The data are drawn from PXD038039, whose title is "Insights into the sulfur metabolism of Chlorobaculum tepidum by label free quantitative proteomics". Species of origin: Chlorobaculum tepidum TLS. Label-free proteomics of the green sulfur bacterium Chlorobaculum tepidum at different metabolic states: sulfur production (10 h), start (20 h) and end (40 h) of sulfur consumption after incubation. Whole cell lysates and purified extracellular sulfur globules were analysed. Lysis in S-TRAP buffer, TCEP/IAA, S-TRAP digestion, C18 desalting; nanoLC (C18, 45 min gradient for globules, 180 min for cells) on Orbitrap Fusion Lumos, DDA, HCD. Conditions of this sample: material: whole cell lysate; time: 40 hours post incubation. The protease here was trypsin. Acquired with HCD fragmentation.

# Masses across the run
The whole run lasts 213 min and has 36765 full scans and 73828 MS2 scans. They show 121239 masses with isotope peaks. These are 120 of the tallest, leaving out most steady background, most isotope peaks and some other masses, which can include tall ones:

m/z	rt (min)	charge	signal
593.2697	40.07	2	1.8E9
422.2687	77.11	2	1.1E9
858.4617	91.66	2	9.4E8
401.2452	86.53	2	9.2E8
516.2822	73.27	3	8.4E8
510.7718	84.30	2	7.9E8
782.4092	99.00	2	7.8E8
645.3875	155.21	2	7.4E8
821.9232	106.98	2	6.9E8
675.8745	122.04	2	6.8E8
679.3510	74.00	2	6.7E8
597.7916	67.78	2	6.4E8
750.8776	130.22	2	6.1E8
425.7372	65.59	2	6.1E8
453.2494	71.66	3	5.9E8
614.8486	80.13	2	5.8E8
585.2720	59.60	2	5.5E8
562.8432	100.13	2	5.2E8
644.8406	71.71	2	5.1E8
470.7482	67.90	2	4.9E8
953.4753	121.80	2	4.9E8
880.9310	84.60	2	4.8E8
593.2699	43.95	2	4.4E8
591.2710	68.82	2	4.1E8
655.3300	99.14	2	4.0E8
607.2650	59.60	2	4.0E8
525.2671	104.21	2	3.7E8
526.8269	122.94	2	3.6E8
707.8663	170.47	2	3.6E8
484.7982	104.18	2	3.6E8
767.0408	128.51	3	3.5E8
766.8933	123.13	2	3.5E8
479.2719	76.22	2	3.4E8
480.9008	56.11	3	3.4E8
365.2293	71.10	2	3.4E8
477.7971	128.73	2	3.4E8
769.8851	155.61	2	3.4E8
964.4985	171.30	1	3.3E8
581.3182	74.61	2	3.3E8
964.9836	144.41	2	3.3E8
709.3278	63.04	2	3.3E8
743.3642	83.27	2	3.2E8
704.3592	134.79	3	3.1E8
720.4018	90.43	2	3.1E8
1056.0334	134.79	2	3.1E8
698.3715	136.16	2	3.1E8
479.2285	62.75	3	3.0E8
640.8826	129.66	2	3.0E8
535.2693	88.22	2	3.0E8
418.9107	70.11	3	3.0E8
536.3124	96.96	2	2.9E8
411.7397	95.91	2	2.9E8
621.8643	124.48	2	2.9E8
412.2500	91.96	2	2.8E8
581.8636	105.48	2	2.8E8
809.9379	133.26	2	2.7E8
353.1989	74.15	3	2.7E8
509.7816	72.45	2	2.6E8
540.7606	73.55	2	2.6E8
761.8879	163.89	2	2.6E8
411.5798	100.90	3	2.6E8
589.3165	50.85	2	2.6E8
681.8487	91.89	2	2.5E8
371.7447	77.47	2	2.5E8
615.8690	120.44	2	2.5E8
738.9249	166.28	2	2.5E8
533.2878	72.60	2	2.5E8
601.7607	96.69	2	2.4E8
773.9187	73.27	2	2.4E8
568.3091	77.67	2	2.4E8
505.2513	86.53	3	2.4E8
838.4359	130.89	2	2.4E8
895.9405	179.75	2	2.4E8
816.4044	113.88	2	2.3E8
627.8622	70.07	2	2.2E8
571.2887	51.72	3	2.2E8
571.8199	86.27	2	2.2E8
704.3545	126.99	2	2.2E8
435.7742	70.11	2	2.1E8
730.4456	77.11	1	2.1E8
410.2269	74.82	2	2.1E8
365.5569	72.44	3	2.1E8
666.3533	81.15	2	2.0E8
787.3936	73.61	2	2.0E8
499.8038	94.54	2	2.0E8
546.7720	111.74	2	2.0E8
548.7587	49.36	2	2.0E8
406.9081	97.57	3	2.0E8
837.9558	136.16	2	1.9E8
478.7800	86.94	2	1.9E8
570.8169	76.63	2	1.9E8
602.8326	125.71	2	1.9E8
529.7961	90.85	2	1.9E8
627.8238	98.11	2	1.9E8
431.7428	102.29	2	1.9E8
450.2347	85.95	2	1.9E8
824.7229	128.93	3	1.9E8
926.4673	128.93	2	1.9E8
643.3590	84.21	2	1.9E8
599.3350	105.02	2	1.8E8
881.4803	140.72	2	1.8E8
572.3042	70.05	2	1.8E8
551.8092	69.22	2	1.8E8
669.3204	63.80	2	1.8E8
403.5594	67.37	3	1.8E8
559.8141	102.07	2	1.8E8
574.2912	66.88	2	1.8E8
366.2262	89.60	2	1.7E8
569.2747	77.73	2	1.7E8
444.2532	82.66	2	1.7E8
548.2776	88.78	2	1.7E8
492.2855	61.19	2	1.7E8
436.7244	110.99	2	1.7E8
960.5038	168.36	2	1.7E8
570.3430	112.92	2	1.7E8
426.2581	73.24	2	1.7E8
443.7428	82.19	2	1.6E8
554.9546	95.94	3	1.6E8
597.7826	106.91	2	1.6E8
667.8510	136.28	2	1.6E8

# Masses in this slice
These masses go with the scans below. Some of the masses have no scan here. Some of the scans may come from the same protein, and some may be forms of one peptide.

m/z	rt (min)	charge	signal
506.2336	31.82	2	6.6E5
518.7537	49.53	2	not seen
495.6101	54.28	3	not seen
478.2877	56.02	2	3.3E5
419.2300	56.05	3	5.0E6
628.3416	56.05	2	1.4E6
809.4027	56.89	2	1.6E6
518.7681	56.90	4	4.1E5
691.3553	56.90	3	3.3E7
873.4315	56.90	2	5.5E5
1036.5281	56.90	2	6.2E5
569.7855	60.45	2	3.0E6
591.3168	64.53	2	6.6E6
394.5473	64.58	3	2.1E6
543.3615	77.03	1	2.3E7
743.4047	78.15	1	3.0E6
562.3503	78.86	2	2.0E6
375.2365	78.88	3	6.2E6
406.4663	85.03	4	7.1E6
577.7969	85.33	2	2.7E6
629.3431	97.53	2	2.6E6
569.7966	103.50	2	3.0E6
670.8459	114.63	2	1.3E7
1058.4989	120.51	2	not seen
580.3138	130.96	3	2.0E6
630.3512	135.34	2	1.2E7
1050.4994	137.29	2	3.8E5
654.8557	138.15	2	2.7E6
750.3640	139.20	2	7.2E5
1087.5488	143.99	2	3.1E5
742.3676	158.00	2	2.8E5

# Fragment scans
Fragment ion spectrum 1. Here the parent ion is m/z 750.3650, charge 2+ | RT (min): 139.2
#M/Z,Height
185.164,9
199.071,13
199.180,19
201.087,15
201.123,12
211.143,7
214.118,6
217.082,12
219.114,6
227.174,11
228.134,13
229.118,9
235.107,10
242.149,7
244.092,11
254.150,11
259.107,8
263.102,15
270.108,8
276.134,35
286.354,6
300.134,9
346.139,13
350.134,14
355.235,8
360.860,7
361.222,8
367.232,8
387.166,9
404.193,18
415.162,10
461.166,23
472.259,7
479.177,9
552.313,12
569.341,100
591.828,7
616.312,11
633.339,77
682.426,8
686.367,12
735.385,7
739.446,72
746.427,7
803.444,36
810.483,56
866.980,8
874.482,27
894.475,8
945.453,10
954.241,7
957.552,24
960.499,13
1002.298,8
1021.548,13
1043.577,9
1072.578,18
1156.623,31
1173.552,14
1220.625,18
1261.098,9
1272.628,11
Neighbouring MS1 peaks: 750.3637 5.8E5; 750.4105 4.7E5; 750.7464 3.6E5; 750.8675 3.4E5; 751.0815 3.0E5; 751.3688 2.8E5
Sequence: ESFDFAGIPITM[+15.9949]R (confidence 0.99)
Peak annotations: b2-H2O (199.07) | b2 (217.08) | internal AGI (242.15) | internal FAG (276.13) | b3-H2O (346.14) | internal SFD (350.13) | b4-H2O (461.17) | b4 (479.18) | y5-CH4SO (569.34) | y5-NH3 (616.31) | y5 (633.34) | y6-CH4SO (682.43) | y7-CH4SO (739.45) | y6 (746.43) | y7 (803.44) | y8-CH4SO (810.48) | y8 (874.48) | y9-CH4SO (957.55) | y9 (1021.55) | y10-CH4SO (1072.58)

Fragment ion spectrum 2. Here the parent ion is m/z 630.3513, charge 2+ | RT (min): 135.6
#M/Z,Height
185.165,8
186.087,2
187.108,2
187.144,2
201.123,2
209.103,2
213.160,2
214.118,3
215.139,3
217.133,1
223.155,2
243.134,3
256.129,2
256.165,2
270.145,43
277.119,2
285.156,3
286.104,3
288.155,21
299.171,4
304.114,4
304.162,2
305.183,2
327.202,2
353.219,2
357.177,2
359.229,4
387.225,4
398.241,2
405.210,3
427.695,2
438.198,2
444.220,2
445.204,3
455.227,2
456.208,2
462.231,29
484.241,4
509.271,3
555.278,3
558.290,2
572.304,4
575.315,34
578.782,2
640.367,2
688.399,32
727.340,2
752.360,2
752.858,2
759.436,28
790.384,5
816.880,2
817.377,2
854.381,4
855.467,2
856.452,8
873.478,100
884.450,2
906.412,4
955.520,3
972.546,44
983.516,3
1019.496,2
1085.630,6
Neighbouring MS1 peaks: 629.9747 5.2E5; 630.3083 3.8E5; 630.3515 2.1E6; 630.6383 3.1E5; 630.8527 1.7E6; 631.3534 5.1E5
Sequence: SSLVNALLGTER (confidence 0.99)
Peak annotations: internal LV-CO (185.17) | internal NA (186.09) | internal SL (201.12) | internal LV (213.16) | internal VN (214.12) | b3-H2O (270.15) | internal VNA (285.16) | b3 (288.16) | internal NAL (299.17) | y2 (304.16) | internal LVN (327.20) | a4 (359.23) | b4 (387.23) | internal LVNA (398.24) | y3 (405.21) | y4-H2O (444.22) | y4-NH3 (445.20) | y4 (462.23) | b5-NH3 (484.24) | b6-NH3 (555.28) | y5-NH3 (558.29) | b6 (572.30) | y5 (575.32) | y6 (688.40) | y7 (759.44) | y8-H2O (855.47) | y8-NH3 (856.45) | y8 (873.48) | y9-NH3 (955.52) | y9 (972.55) | y10 (1085.63)
Probable co-eluting peptide: AALEFEAHLMEHGFGTK, charge 3, m/z 629.97; its peaks: b3 (256.17) | y3 (305.18) | y5 (509.27) | y8 (906.41) | y9 (1019.50)

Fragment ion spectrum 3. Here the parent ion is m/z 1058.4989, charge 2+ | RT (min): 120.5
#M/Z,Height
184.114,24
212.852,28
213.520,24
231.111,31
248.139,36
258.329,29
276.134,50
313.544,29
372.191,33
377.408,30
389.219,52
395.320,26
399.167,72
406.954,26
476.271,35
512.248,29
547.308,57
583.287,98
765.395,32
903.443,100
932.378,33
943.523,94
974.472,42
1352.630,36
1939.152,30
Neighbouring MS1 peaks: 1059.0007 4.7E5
Sequence: QFLLM[+15.9949]DTGGYAPENDTLSK (confidence 0.90)
Peak annotations: a2 (248.14) | b2 (276.13) | b3-NH3 (372.19) | b3 (389.22) | y8 (903.44) | y9 (974.47) | y13 (1352.63)

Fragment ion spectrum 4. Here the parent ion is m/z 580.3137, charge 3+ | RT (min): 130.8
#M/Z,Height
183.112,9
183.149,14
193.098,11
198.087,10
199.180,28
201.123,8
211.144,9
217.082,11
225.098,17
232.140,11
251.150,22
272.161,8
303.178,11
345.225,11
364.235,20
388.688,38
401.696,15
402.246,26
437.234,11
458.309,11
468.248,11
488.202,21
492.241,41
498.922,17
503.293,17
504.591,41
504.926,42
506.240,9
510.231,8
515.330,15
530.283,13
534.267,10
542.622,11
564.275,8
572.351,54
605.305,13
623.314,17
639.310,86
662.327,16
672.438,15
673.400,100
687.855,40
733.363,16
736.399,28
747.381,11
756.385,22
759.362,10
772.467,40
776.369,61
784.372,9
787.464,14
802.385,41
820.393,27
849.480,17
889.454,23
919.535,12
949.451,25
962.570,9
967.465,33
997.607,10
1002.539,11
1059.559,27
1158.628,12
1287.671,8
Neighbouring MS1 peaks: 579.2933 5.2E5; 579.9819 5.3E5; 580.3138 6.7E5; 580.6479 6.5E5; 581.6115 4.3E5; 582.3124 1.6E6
Sequence: HPVEAAGASFVTGIVAGR (confidence 0.99)
Peak annotations: y2 (232.14) | internal TGI (272.16) | y3 (303.18) | b9-H2O(2+) (401.70) | y4 (402.25) | internal PVEAA (468.25) | y5 (515.33) | b5 (534.27) | y6 (572.35) | b6 (605.31) | b7 (662.33) | y7 (673.40) | b8 (733.36) | y8 (772.47) | b9-H2O (802.39) | b9 (820.39) | y9 (919.54) | b10-H2O (949.45) | b10 (967.47)

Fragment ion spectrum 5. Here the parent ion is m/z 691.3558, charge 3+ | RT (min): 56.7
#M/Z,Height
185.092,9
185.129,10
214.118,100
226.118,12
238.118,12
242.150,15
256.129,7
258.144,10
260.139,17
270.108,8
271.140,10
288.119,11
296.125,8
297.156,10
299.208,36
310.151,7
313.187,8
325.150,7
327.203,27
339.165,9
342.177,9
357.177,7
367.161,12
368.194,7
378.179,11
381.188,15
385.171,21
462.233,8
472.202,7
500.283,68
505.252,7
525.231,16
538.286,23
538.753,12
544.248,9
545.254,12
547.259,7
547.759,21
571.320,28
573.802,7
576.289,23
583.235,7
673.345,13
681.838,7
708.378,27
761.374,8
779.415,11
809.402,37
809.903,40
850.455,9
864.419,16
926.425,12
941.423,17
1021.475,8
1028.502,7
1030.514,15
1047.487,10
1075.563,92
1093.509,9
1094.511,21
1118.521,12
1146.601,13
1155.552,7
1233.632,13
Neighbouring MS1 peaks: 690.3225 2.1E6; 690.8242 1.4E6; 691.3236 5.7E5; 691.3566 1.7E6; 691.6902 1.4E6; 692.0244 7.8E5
Sequence: AAAIQPSAESAPQAAHAPQQK (confidence 0.99)
Peak annotations: internal PS (185.09) | internal AI (185.13) | b3 (214.12) | internal QP (226.12) | internal PSA-H2O (238.12) | internal IQ (242.15) | internal PSA (256.13) | y2-NH3 (258.14) | internal SAE-H2O (270.11) | internal QAA (271.14) | internal SAE (288.12) | internal APQ (297.16) | a4 (299.21) | internal AIQ (313.19) | b4 (327.20) | internal APQA (368.19) | internal PSAE (385.17) | internal PSAES (472.20) | y4 (500.28) | internal PQAAH (505.25) | y10(2+) (538.29) | y5 (571.32) | y11(2+) (573.80) | internal PQAAHA (576.29) | y13(2+) (681.84) | y6 (708.38) | y7 (779.42) | y16(2+) (809.40) | y16(2+) isotope (809.90) | y8 (850.46) | y17-H2O(2+) (864.42) | y10 (1075.56) | y11 (1146.60) | y12 (1233.63)

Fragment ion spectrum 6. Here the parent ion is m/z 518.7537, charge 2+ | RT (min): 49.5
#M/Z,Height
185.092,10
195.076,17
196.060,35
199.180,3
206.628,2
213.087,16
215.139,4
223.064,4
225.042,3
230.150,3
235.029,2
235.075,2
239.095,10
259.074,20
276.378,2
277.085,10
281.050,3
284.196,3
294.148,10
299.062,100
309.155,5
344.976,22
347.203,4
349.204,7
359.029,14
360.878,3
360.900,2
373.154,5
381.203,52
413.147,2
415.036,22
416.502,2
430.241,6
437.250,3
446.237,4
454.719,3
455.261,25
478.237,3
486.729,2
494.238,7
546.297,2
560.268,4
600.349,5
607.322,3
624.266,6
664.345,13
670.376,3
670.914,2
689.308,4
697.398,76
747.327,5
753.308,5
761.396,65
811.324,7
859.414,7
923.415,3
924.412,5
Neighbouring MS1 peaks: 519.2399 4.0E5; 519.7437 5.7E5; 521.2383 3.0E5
Sequence: LGLESQDM[+15.9949]K (confidence 0.90)
Peak annotations: y2-CH4SO (230.15) | b3 (284.20) | y2 (294.15) | y5-CH4SO (560.27) | y5 (624.27) | y6-CH4SO (689.31) | y6 (753.31) | y8-CH4SO (859.41) | y8 (923.42)
Probable co-eluting peptide: EM[+15.9949]PGLM[+15.9949]ATR, charge 2, m/z 519.24; its peaks: b2 (277.09) | y3 (347.20) | y4 (494.24) | y5 (607.32) | y6 (664.35) | y7 (761.40)

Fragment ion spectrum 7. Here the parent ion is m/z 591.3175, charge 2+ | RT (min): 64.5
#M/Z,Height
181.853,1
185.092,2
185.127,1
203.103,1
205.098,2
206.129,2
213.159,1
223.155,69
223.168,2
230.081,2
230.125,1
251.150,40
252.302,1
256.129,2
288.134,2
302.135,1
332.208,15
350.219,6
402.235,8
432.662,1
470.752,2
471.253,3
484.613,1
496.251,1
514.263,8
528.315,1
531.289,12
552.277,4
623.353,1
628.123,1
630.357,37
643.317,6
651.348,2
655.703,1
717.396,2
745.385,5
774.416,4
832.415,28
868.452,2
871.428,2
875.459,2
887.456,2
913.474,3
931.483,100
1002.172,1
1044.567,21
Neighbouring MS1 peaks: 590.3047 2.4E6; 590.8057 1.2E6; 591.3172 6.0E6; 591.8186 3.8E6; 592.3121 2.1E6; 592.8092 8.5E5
Sequence: HIVSDVPGTTR (confidence 0.99)
Peak annotations: internal TT-H2O (185.09) | internal TT (203.10) | internal IV (213.16) | a2 (223.16) | b2 (251.15) | internal PGT (256.13) | internal VSD (302.14) | b3-H2O (332.21) | b3 (350.22) | y5-NH3 (514.26) | y5 (531.29) | b5 (552.28) | a6 (623.35) | y6 (630.36) | b6 (651.35) | y7 (745.39) | y8 (832.42) | y9-H2O (913.47) | y9 (931.48) | y10 (1044.57)

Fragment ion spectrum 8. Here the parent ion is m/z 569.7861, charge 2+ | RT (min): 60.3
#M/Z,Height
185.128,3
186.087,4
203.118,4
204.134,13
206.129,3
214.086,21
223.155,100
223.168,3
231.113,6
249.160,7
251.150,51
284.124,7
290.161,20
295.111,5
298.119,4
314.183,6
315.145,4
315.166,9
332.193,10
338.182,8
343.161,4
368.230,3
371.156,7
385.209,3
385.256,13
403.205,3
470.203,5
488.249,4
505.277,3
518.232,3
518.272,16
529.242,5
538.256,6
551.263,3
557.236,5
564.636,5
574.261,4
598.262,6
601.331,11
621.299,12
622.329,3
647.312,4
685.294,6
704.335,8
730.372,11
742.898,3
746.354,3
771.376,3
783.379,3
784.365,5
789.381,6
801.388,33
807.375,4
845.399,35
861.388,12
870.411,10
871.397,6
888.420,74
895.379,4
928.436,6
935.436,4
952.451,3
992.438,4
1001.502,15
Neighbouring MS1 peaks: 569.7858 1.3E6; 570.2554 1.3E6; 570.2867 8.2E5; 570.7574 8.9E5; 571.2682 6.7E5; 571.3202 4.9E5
Sequence: HISPGEWQGK (confidence 0.99)
Peak annotations: internal QG (186.09) | y2 (204.13) | a2 (223.16) | b2 (251.15) | internal PGE (284.12) | y3-H2O (314.18) | internal WQ (315.15) | y3-NH3 (315.17) | y3 (332.19) | b3 (338.18) | internal SPGE (371.16) | internal PGEW (470.20) | y4 (518.27) | internal PGEWQ (598.26) | b6 (621.30) | y5 (647.31) | y6 (704.34) | y7-H2O (783.38) | y7-NH3 (784.37) | y7 (801.39) | b7 (807.38) | y8-H2O (870.41) | y8-NH3 (871.40) | y8 (888.42) | b8 (935.44) | y9 (1001.50)
Probable co-eluting peptide: FM[+15.9949]DESEPLR, charge 2, m/z 570.26; its peaks: b2 (295.11) | y3 (385.26) | y5 (601.33) | y6 (730.37) | y7 (845.40) | y8 (992.44)

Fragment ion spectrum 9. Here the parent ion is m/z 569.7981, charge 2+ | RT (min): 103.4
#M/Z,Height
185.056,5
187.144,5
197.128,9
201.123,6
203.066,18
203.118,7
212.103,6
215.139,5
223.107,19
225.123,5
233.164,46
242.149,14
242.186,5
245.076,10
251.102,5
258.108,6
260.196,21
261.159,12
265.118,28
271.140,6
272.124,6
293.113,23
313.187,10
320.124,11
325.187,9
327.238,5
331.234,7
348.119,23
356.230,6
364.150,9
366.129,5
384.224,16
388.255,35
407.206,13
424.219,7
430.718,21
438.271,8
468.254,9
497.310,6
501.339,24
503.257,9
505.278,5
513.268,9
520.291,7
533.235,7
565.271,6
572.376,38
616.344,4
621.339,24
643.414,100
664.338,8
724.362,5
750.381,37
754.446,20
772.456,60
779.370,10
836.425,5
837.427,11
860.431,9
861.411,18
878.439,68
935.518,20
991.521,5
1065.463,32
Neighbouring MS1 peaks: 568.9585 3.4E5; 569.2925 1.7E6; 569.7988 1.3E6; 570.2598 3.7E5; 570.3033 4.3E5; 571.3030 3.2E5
Sequence: FLQETLTMR (confidence 0.98)
Peak annotations: a2 (233.16) | b2 (261.16) | y3 (407.21) | y7-H2O(2+) (430.72) | y4 (520.29) | y5 (621.34) | y6 (750.38) | y7-H2O (860.43) | y7-NH3 (861.41) | y7 (878.44) | y8 (991.52)
Probable co-eluting peptide: DSYEAALGALK, charge 2, m/z 569.29; its peaks: b2 (203.07) | y2 (260.20) | y3 (331.23) | b3 (366.13) | y4 (388.26) | y5 (501.34) | y6 (572.38) | y7 (643.41) | y8 (772.46) | y9 (935.52)

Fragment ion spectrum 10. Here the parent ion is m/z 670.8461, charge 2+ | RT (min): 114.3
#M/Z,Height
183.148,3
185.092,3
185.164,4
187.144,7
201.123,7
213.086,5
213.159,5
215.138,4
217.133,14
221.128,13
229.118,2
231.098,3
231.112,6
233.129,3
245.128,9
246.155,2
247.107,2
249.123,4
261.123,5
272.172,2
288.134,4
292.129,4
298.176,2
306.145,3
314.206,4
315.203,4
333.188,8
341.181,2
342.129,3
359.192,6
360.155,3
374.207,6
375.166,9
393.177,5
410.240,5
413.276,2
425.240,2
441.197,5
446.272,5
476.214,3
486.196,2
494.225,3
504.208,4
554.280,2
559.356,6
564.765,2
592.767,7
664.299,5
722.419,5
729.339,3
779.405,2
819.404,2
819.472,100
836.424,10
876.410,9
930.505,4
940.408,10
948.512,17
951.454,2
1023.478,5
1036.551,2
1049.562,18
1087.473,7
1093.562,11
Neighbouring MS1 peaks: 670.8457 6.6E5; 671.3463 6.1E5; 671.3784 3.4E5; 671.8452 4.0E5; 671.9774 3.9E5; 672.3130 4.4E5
Sequence: SGFTEPYLISAR (confidence 0.99)
Peak annotations: internal IS (201.12) | internal TE-H2O (213.09) | internal FT-CO (221.13) | internal TE (231.10) | internal FT-H2O (231.11) | internal PY-CO (233.13) | y2 (246.16) | internal FT (249.12) | internal PY (261.12) | internal GFT-H2O (288.13) | b3 (292.13) | internal GFT (306.15) | internal LIS (314.21) | y3 (333.19) | internal PYL (374.21) | b4-H2O (375.17) | b4 (393.18) | y7(2+) (410.24) | y4 (446.27) | b5-H2O (504.21) | y5 (559.36) | y6 (722.42) | y7 (819.47) | y8-H2O (930.51) | y8 (948.51) | y9 (1049.56)

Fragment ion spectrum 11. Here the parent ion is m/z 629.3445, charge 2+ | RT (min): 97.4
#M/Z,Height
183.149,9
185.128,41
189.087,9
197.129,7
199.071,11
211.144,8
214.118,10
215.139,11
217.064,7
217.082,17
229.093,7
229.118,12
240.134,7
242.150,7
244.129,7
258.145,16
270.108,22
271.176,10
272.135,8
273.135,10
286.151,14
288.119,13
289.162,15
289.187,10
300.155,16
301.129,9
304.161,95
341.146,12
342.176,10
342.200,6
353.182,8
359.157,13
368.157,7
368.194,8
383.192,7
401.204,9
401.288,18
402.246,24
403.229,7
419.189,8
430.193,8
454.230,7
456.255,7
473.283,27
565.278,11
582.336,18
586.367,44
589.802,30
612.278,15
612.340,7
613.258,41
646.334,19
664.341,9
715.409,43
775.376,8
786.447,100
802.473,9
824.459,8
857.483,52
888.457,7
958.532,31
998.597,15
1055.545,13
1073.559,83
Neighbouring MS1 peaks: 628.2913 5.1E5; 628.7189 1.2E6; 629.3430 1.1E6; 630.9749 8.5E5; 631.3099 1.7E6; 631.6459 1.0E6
Sequence: AIDTAAEIALNR (confidence 0.99)
Peak annotations: b2 (185.13) | internal DT-CO (189.09) | internal DT-H2O (199.07) | internal DT (217.08) | internal ID (229.12) | internal TAA (244.13) | internal DTA-H2O (270.11) | y2-NH3 (272.14) | internal DTA (288.12) | y2 (289.16) | b3 (300.16) | internal DTAA (359.16) | b4-H2O (383.19) | b4 (401.20) | y3 (402.25) | b5-H2O (454.23) | y4-NH3 (456.26) | y4 (473.28) | y5 (586.37) | y6 (715.41) | y7 (786.45) | y8 (857.48) | y9 (958.53) | y10-H2O (1055.55) | y10 (1073.56)

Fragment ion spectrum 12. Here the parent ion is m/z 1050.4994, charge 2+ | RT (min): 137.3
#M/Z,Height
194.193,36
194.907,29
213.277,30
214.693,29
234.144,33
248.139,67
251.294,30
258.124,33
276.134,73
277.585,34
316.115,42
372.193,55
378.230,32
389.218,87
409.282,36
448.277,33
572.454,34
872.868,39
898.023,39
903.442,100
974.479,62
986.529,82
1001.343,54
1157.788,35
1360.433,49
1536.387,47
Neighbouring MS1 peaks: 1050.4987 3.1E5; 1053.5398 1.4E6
Compared with scan 3, the neutral mass is about 16.00 Da lighter. Shared peaks include that scan's b2, b3, y8 and y9.
Sequence: QFLLMDTGGYAPENDTLSK (confidence 0.90)
Peak annotations: y2 (234.14) | a2 (248.14) | b2-H2O (258.12) | b2 (276.13) | b3-NH3 (372.19) | b3 (389.22) | y4 (448.28) | y8 (903.44) | y9 (974.48)

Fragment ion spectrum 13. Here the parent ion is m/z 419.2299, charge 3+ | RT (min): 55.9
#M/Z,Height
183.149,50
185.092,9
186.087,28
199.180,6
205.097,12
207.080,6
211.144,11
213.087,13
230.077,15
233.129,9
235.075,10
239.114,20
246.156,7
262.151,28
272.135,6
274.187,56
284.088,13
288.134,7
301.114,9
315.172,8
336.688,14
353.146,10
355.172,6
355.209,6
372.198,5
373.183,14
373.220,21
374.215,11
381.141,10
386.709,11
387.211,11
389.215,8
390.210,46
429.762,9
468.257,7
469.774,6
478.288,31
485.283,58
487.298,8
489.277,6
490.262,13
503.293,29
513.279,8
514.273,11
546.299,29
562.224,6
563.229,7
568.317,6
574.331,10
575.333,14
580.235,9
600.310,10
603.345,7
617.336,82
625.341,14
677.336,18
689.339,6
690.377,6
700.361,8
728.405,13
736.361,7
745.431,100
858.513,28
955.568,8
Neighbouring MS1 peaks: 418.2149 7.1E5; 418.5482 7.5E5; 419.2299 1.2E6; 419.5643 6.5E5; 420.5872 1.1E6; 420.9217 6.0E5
Sequence: ANDPIKNIQSR (confidence 0.99)
Peak annotations: internal PI-CO (183.15) | internal DP-CO (185.09) | b2 (186.09) | internal PI (211.14) | internal DP (213.09) | internal ND (230.08) | y2 (262.15) | b3-NH3 (284.09) | b3 (301.11) | y3-H2O (372.20) | y3-NH3 (373.18) | y6(2+) (373.22) | b4-NH3 (381.14) | y3 (390.21) | y7(2+) (429.76) | y8-NH3(2+) (469.77) | y8(2+) (478.29) | y4-H2O (485.28) | y4 (503.29) | y5-NH3 (600.31) | y5 (617.34) | y6-NH3 (728.41) | b7-NH3 (736.36) | y6 (745.43) | y7 (858.51) | y8 (955.57)
Probable co-eluting peptide: HTPEDVSLQAR, charge 3, m/z 418.21; its peaks: b2 (239.11) | y2 (246.16) | y3 (374.22) | y4 (487.30) | y5 (574.33) | b5 (580.24)

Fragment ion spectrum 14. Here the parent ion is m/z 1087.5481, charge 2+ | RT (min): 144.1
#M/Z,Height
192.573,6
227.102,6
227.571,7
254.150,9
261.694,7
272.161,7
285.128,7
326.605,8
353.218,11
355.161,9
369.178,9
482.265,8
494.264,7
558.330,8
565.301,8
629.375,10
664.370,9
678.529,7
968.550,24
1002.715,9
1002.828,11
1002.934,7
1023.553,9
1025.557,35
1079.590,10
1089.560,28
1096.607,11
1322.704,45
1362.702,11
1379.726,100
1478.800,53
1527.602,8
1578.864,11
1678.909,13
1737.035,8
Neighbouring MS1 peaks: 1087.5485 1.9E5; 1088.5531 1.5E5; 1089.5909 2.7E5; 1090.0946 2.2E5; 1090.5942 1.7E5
Sequence: unidentified

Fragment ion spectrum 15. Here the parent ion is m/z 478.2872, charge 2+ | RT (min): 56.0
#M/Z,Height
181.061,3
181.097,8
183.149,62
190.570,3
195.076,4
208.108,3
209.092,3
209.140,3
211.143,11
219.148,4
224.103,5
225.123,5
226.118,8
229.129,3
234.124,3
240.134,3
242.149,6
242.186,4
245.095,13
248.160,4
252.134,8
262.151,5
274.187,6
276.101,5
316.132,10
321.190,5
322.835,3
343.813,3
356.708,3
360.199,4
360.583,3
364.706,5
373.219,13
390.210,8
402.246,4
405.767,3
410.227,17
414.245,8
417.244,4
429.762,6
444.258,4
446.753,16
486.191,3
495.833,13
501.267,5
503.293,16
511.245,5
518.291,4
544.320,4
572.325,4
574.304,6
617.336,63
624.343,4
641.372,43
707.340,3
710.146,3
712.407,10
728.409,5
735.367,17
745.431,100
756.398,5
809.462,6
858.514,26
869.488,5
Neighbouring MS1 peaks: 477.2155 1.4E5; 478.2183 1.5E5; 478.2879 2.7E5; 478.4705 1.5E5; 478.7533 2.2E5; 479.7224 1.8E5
Relative to scan 13, the neutral mass is about 300.11 Da lighter. The two peak together, so the shorter may have broken off the longer in the ion source. Shared peaks include that scan's y2, y3, y4, y5, y6, y6(2+), y7 and y7(2+).
Sequence: PIKNIQSR (confidence 0.99)
Peak annotations: a2 (183.15) | b2 (211.14) | internal IQ (242.15) | internal IK (242.19) | y2 (262.15) | y6-NH3(2+) (364.71) | y6(2+) (373.22) | y3 (390.21) | y7(2+) (429.76) | y4 (503.29) | y5 (617.34) | y6-NH3 (728.41) | y6 (745.43) | y7 (858.51)

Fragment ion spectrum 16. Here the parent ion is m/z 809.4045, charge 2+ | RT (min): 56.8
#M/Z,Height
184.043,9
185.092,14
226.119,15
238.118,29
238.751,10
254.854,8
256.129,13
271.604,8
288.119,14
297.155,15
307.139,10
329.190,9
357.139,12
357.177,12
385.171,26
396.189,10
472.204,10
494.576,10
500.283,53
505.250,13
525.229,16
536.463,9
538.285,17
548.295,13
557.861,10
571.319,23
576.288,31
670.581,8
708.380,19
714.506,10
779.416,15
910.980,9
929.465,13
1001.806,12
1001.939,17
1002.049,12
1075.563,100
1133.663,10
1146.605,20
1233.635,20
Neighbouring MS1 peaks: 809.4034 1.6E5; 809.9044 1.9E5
Compared with scan 5, the neutral mass is about 454.25 Da lighter. The two peak together, so the shorter may have broken off the longer in the ion source. Shared peaks include scan 5's y4, y5, y6, y7, y10, y10(2+), y11 and y12.
Sequence: PSAESAPQAAHAPQQK (confidence 0.99)
Peak annotations: b2 (185.09) | internal PQ (226.12) | b3-H2O (238.12) | b3 (256.13) | internal SAE (288.12) | internal APQ (297.16) | a4 (357.18) | b4 (385.17) | b5 (472.20) | y4 (500.28) | internal PQAAH (505.25) | b6-H2O (525.23) | y10(2+) (538.29) | y5 (571.32) | internal PQAAHA (576.29) | y6 (708.38) | y7 (779.42) | y10 (1075.56) | y11 (1146.61) | y12 (1233.64)

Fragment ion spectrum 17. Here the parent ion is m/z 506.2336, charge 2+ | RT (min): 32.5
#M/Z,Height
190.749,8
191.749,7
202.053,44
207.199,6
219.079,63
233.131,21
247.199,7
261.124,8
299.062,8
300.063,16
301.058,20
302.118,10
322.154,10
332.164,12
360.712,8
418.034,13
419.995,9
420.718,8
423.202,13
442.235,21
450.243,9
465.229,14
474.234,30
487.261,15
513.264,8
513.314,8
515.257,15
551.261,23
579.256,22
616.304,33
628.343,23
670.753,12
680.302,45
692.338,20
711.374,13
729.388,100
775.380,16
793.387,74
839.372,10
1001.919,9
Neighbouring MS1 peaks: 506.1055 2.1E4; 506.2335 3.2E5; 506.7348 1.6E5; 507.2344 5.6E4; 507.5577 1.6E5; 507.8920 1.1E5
Sequence: AM[+15.9949]LEQTM[+15.9949]R (confidence 0.99)
Peak annotations: b2 (219.08) | y2 (322.15) | b3 (332.16) | y3 (423.20) | precursor-CH4SO(2+) (474.23) | y4-CH4SO (487.26) | y4 (551.26) | y5-CH4SO (616.30) | y5 (680.30) | y6-CH4SO (729.39) | y6-H2O (775.38) | y6 (793.39)

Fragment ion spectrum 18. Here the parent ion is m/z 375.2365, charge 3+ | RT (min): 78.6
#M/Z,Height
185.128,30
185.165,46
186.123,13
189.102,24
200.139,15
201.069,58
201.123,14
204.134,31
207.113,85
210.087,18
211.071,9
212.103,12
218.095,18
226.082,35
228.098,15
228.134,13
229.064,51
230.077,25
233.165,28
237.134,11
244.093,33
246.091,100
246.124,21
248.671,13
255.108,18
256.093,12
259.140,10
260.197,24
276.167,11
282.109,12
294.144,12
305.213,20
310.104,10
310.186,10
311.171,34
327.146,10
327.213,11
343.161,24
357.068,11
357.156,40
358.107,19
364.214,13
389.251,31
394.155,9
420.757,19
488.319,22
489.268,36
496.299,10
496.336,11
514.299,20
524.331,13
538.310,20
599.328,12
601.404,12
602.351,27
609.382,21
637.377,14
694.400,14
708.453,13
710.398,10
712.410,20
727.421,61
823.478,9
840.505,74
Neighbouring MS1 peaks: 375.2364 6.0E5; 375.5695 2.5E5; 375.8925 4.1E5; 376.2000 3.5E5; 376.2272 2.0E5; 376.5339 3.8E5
Sequence: LAVLGRPNVGK (confidence 0.99)
Peak annotations: b2 (185.13) | y2-H2O (186.12) | y2 (204.13) | y7(2+) (364.21) | y8(2+) (420.76) | y5 (514.30) | y7-NH3 (710.40) | y7 (727.42) | y8-NH3 (823.48) | y8 (840.51)

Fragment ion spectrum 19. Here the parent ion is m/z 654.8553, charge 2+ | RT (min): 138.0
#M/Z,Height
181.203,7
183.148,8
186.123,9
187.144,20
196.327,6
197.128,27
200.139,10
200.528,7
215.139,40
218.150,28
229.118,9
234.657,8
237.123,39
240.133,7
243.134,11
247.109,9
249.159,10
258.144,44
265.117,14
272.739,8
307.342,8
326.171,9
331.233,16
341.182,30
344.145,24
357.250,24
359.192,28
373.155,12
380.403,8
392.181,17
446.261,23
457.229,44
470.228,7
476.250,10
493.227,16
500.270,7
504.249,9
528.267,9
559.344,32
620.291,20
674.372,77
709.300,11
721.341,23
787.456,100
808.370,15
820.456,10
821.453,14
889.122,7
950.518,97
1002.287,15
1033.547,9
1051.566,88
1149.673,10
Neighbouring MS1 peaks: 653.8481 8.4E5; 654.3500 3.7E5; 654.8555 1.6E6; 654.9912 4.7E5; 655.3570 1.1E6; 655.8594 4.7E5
Sequence: SGLTYLDLDIAK (confidence 0.99)
Peak annotations: internal LT-CO (187.14) | internal LT-H2O (197.13) | y2-H2O (200.14) | internal LT (215.14) | y2 (218.15) | internal LD (229.12) | internal TY-CO (237.12) | b3-H2O (240.13) | internal TY-H2O (247.11) | b3 (258.14) | internal TY (265.12) | y3 (331.23) | b4-H2O (341.18) | internal DLD (344.15) | b4 (359.19) | internal YLD (392.18) | y4 (446.26) | internal LDLD (457.23) | internal TYLD (493.23) | b5-H2O (504.25) | y5 (559.34) | y6 (674.37) | y7 (787.46) | y8 (950.52) | y9-H2O (1033.55) | y9 (1051.57)

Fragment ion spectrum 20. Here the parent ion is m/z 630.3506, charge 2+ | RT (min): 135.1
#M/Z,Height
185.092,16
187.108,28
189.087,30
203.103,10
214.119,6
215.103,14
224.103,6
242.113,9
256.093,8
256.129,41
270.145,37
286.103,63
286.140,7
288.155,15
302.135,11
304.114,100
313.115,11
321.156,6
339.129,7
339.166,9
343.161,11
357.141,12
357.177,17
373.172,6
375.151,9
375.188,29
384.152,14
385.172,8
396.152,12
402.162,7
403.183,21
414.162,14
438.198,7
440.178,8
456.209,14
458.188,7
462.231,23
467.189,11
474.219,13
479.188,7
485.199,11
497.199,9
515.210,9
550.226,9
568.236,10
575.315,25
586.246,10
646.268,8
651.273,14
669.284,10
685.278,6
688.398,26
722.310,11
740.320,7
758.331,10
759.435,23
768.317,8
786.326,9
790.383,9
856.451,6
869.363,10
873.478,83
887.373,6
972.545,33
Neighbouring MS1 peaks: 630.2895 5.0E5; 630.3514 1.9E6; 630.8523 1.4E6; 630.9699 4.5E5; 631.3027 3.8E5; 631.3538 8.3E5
The same precursor as scan 2. Recurring here: that scan's b3, y4, y5, y6, y7, y8 and y9.
Sequence: SSLVNALLGTER (confidence 0.99)
Peak annotations: b3-H2O (270.15) | b3 (288.16) | y4 (462.23) | y5 (575.32) | y6 (688.40) | y7 (759.44) | y8-NH3 (856.45) | y8 (873.48) | y9 (972.55)

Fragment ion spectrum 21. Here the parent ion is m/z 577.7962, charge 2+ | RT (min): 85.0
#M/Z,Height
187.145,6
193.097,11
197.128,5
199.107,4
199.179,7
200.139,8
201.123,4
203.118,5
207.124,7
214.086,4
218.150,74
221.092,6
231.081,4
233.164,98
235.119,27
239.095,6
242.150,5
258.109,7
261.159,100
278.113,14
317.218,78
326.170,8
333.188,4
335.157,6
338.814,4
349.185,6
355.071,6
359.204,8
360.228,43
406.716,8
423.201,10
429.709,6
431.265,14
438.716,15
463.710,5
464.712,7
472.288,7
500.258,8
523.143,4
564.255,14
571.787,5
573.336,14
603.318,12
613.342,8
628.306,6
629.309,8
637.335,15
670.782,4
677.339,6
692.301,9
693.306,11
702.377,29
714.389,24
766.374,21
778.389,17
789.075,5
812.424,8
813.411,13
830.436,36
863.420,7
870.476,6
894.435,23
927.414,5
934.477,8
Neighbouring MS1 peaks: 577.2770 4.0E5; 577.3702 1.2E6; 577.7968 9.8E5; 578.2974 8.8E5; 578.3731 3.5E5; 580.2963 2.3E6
Relative to scan 9, the neutral mass is about 16.00 Da heavier. Shared peaks include scan 9's b2. Moved by the same mass: that scan's y3 to 423.20, y5 to 637.34, y6 to 766.37, y7 to 894.44.
Sequence: FLQETLTM[+15.9949]R (confidence 0.98)
Peak annotations: a2 (233.16) | b2 (261.16) | y3-CH4SO (359.20) | y3 (423.20) | y7-H2O(2+) (438.72) | y4-CH4SO (472.29) | y5-CH4SO (573.34) | y5 (637.34) | y6-CH4SO (702.38) | y6 (766.37) | y7-CH4SO (830.44) | y7 (894.44)

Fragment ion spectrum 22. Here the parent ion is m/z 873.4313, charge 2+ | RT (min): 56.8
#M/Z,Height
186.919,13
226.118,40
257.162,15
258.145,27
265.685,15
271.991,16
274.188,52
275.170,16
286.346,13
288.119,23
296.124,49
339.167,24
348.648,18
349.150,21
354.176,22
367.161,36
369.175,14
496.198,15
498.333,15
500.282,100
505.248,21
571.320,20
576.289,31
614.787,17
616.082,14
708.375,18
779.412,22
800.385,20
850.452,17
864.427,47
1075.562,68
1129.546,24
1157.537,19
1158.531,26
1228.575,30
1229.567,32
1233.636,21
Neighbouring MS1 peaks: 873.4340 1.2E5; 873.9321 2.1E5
Compared with scan 16, the neutral mass is about 128.05 Da heavier. The two peak together, so the shorter may have broken off the longer in the ion source. Shared peaks include that scan's y4, y5, y6, y7, y10 and y12.
Sequence: QPSAESAPQAAHAPQQK (confidence 0.99)
Peak annotations: b2 (226.12) | y2-H2O (257.16) | y2-NH3 (258.15) | y2 (275.17) | internal SAE (288.12) | b3-NH3 (296.12) | internal PQQ (354.18) | b4-NH3 (367.16) | b5-NH3 (496.20) | y4 (500.28) | internal PQAAH (505.25) | y5 (571.32) | internal PQAAHA (576.29) | b13-H2O(2+) (614.79) | y6 (708.38) | y7 (779.41) | b16(2+) (800.39) | y8 (850.45) | precursor-H2O(2+) (864.43) | y10 (1075.56) | b12-H2O (1157.54) | b12-H2O isotope (1158.53) | b13-H2O (1228.58) | b13-NH3 (1229.57) | y12 (1233.64)

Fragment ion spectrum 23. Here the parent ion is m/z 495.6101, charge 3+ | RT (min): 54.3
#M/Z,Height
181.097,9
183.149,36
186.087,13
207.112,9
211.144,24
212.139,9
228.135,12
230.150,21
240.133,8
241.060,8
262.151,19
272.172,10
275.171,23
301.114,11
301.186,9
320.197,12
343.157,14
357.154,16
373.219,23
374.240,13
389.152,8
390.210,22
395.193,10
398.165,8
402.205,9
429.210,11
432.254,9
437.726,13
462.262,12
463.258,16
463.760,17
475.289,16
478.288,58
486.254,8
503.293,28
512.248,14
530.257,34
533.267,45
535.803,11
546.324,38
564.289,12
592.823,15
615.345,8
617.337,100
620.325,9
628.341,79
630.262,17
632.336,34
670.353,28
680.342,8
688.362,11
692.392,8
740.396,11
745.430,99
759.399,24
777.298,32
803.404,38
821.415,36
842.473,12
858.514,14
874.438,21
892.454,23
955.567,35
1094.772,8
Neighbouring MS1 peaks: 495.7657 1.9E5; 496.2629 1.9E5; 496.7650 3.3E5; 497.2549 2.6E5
Against scan 13, this peptide measures about 229.14 Da heavier. Shared peaks include that scan's y3, y4, y5, y6, y6(2+), y7, y8 and y8(2+). Moved by the same mass: that scan's b3 to 530.26 (b5 here).
Sequence: TKANDPIKNIQSR (confidence 0.99)
Peak annotations: internal PI-CO (183.15) | internal AN (186.09) | internal PI (211.14) | b2-H2O (212.14) | internal NI (228.14) | b2 (230.15) | y2 (262.15) | internal AND (301.11) | b3 (301.19) | y6(2+) (373.22) | y3 (390.21) | internal ANDP (398.17) | internal KAND (429.21) | y8(2+) (478.29) | y4 (503.29) | b5-H2O (512.25) | b5 (530.26) | y9(2+) (535.80) | y10(2+) (592.82) | y5 (617.34) | y11(2+) (628.34) | y12(2+) (692.39) | b7 (740.40) | y6 (745.43) | y7 (858.51) | y8 (955.57)

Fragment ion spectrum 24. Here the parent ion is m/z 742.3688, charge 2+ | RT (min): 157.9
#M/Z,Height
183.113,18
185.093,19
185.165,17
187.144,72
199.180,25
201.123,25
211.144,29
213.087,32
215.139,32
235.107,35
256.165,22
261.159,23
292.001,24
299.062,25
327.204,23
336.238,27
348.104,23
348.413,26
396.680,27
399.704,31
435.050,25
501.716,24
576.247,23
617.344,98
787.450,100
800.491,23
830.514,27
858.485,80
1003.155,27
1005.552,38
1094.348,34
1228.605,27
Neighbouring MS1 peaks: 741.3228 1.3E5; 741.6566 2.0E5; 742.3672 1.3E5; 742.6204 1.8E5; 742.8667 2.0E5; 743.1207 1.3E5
Relative to scan 1, this peptide measures about 15.99 Da lighter. Moved by the same mass: scan 1's y5 to 617.34, y7 to 787.45, y8 to 858.49, y9 to 1005.55.
Sequence: ESFDFAGIPITMR (confidence 0.90)
Peak annotations: y5 (617.34) | y7 (787.45) | y8 (858.49) | y9 (1005.55)

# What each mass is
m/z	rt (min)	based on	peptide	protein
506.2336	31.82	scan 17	AM[+15.9949]LEQTM[+15.9949]R	der
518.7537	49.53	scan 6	LGLESQDM[+15.9949]K	der
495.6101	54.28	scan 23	TKANDPIKNIQSR	DUF3618 domain-containing protein (Q8KBL7)
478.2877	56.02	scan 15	PIKNIQSR	DUF3618 domain-containing protein (Q8KBL7)
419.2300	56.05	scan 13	ANDPIKNIQSR	DUF3618 domain-containing protein (Q8KBL7)
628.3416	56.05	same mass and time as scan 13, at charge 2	ANDPIKNIQSR	DUF3618 domain-containing protein (Q8KBL7)
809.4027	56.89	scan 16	PSAESAPQAAHAPQQK	DUF3618 domain-containing protein (Q8KBL7)
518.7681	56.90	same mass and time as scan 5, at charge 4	AAAIQPSAESAPQAAHAPQQK	DUF3618 domain-containing protein (Q8KBL7)
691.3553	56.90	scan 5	AAAIQPSAESAPQAAHAPQQK	DUF3618 domain-containing protein (Q8KBL7)
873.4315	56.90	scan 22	QPSAESAPQAAHAPQQK	DUF3618 domain-containing protein (Q8KBL7)
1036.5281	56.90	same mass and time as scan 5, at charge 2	AAAIQPSAESAPQAAHAPQQK	DUF3618 domain-containing protein (Q8KBL7)
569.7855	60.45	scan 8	HISPGEWQGK	der
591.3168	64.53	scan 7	HIVSDVPGTTR	der
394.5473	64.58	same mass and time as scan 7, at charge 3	HIVSDVPGTTR	der
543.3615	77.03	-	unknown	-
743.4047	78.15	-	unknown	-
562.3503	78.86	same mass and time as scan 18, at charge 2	LAVLGRPNVGK	der
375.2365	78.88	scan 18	LAVLGRPNVGK	der
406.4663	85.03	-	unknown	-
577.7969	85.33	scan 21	FLQETLTM[+15.9949]R	der
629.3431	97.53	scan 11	AIDTAAEIALNR	der
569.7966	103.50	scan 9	FLQETLTMR	der
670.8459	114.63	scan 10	SGFTEPYLISAR	der
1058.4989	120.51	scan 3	QFLLM[+15.9949]DTGGYAPENDTLSK	der
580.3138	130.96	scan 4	HPVEAAGASFVTGIVAGR	DUF3618 domain-containing protein (Q8KBL7)
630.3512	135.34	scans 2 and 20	SSLVNALLGTER	der
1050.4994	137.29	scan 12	QFLLMDTGGYAPENDTLSK	der
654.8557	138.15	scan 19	SGLTYLDLDIAK	der
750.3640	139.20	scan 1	ESFDFAGIPITM[+15.9949]R	der
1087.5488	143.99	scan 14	unknown	-
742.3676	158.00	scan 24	ESFDFAGIPITMR	der

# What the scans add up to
- Scans 1, 2, 3, 6, 7, 8, 9, 10, 11, 12, 17, 18, 19, 20, 21 and 24: 12 peptides of GTPase Der (der, Q8KBK3). These scans cover residues 41-77, 93-104, 137-148, 180-213, 271-279, 341-352, 364-372 and 421-433 of its 437 residues.
- Scans 4, 5, 13, 15, 16, 22 and 23: 7 peptides of DUF3618 domain-containing protein (CT1769, Q8KBL7). These scans cover residues 2-14, 53-70 and 82-102 of its 139 residues.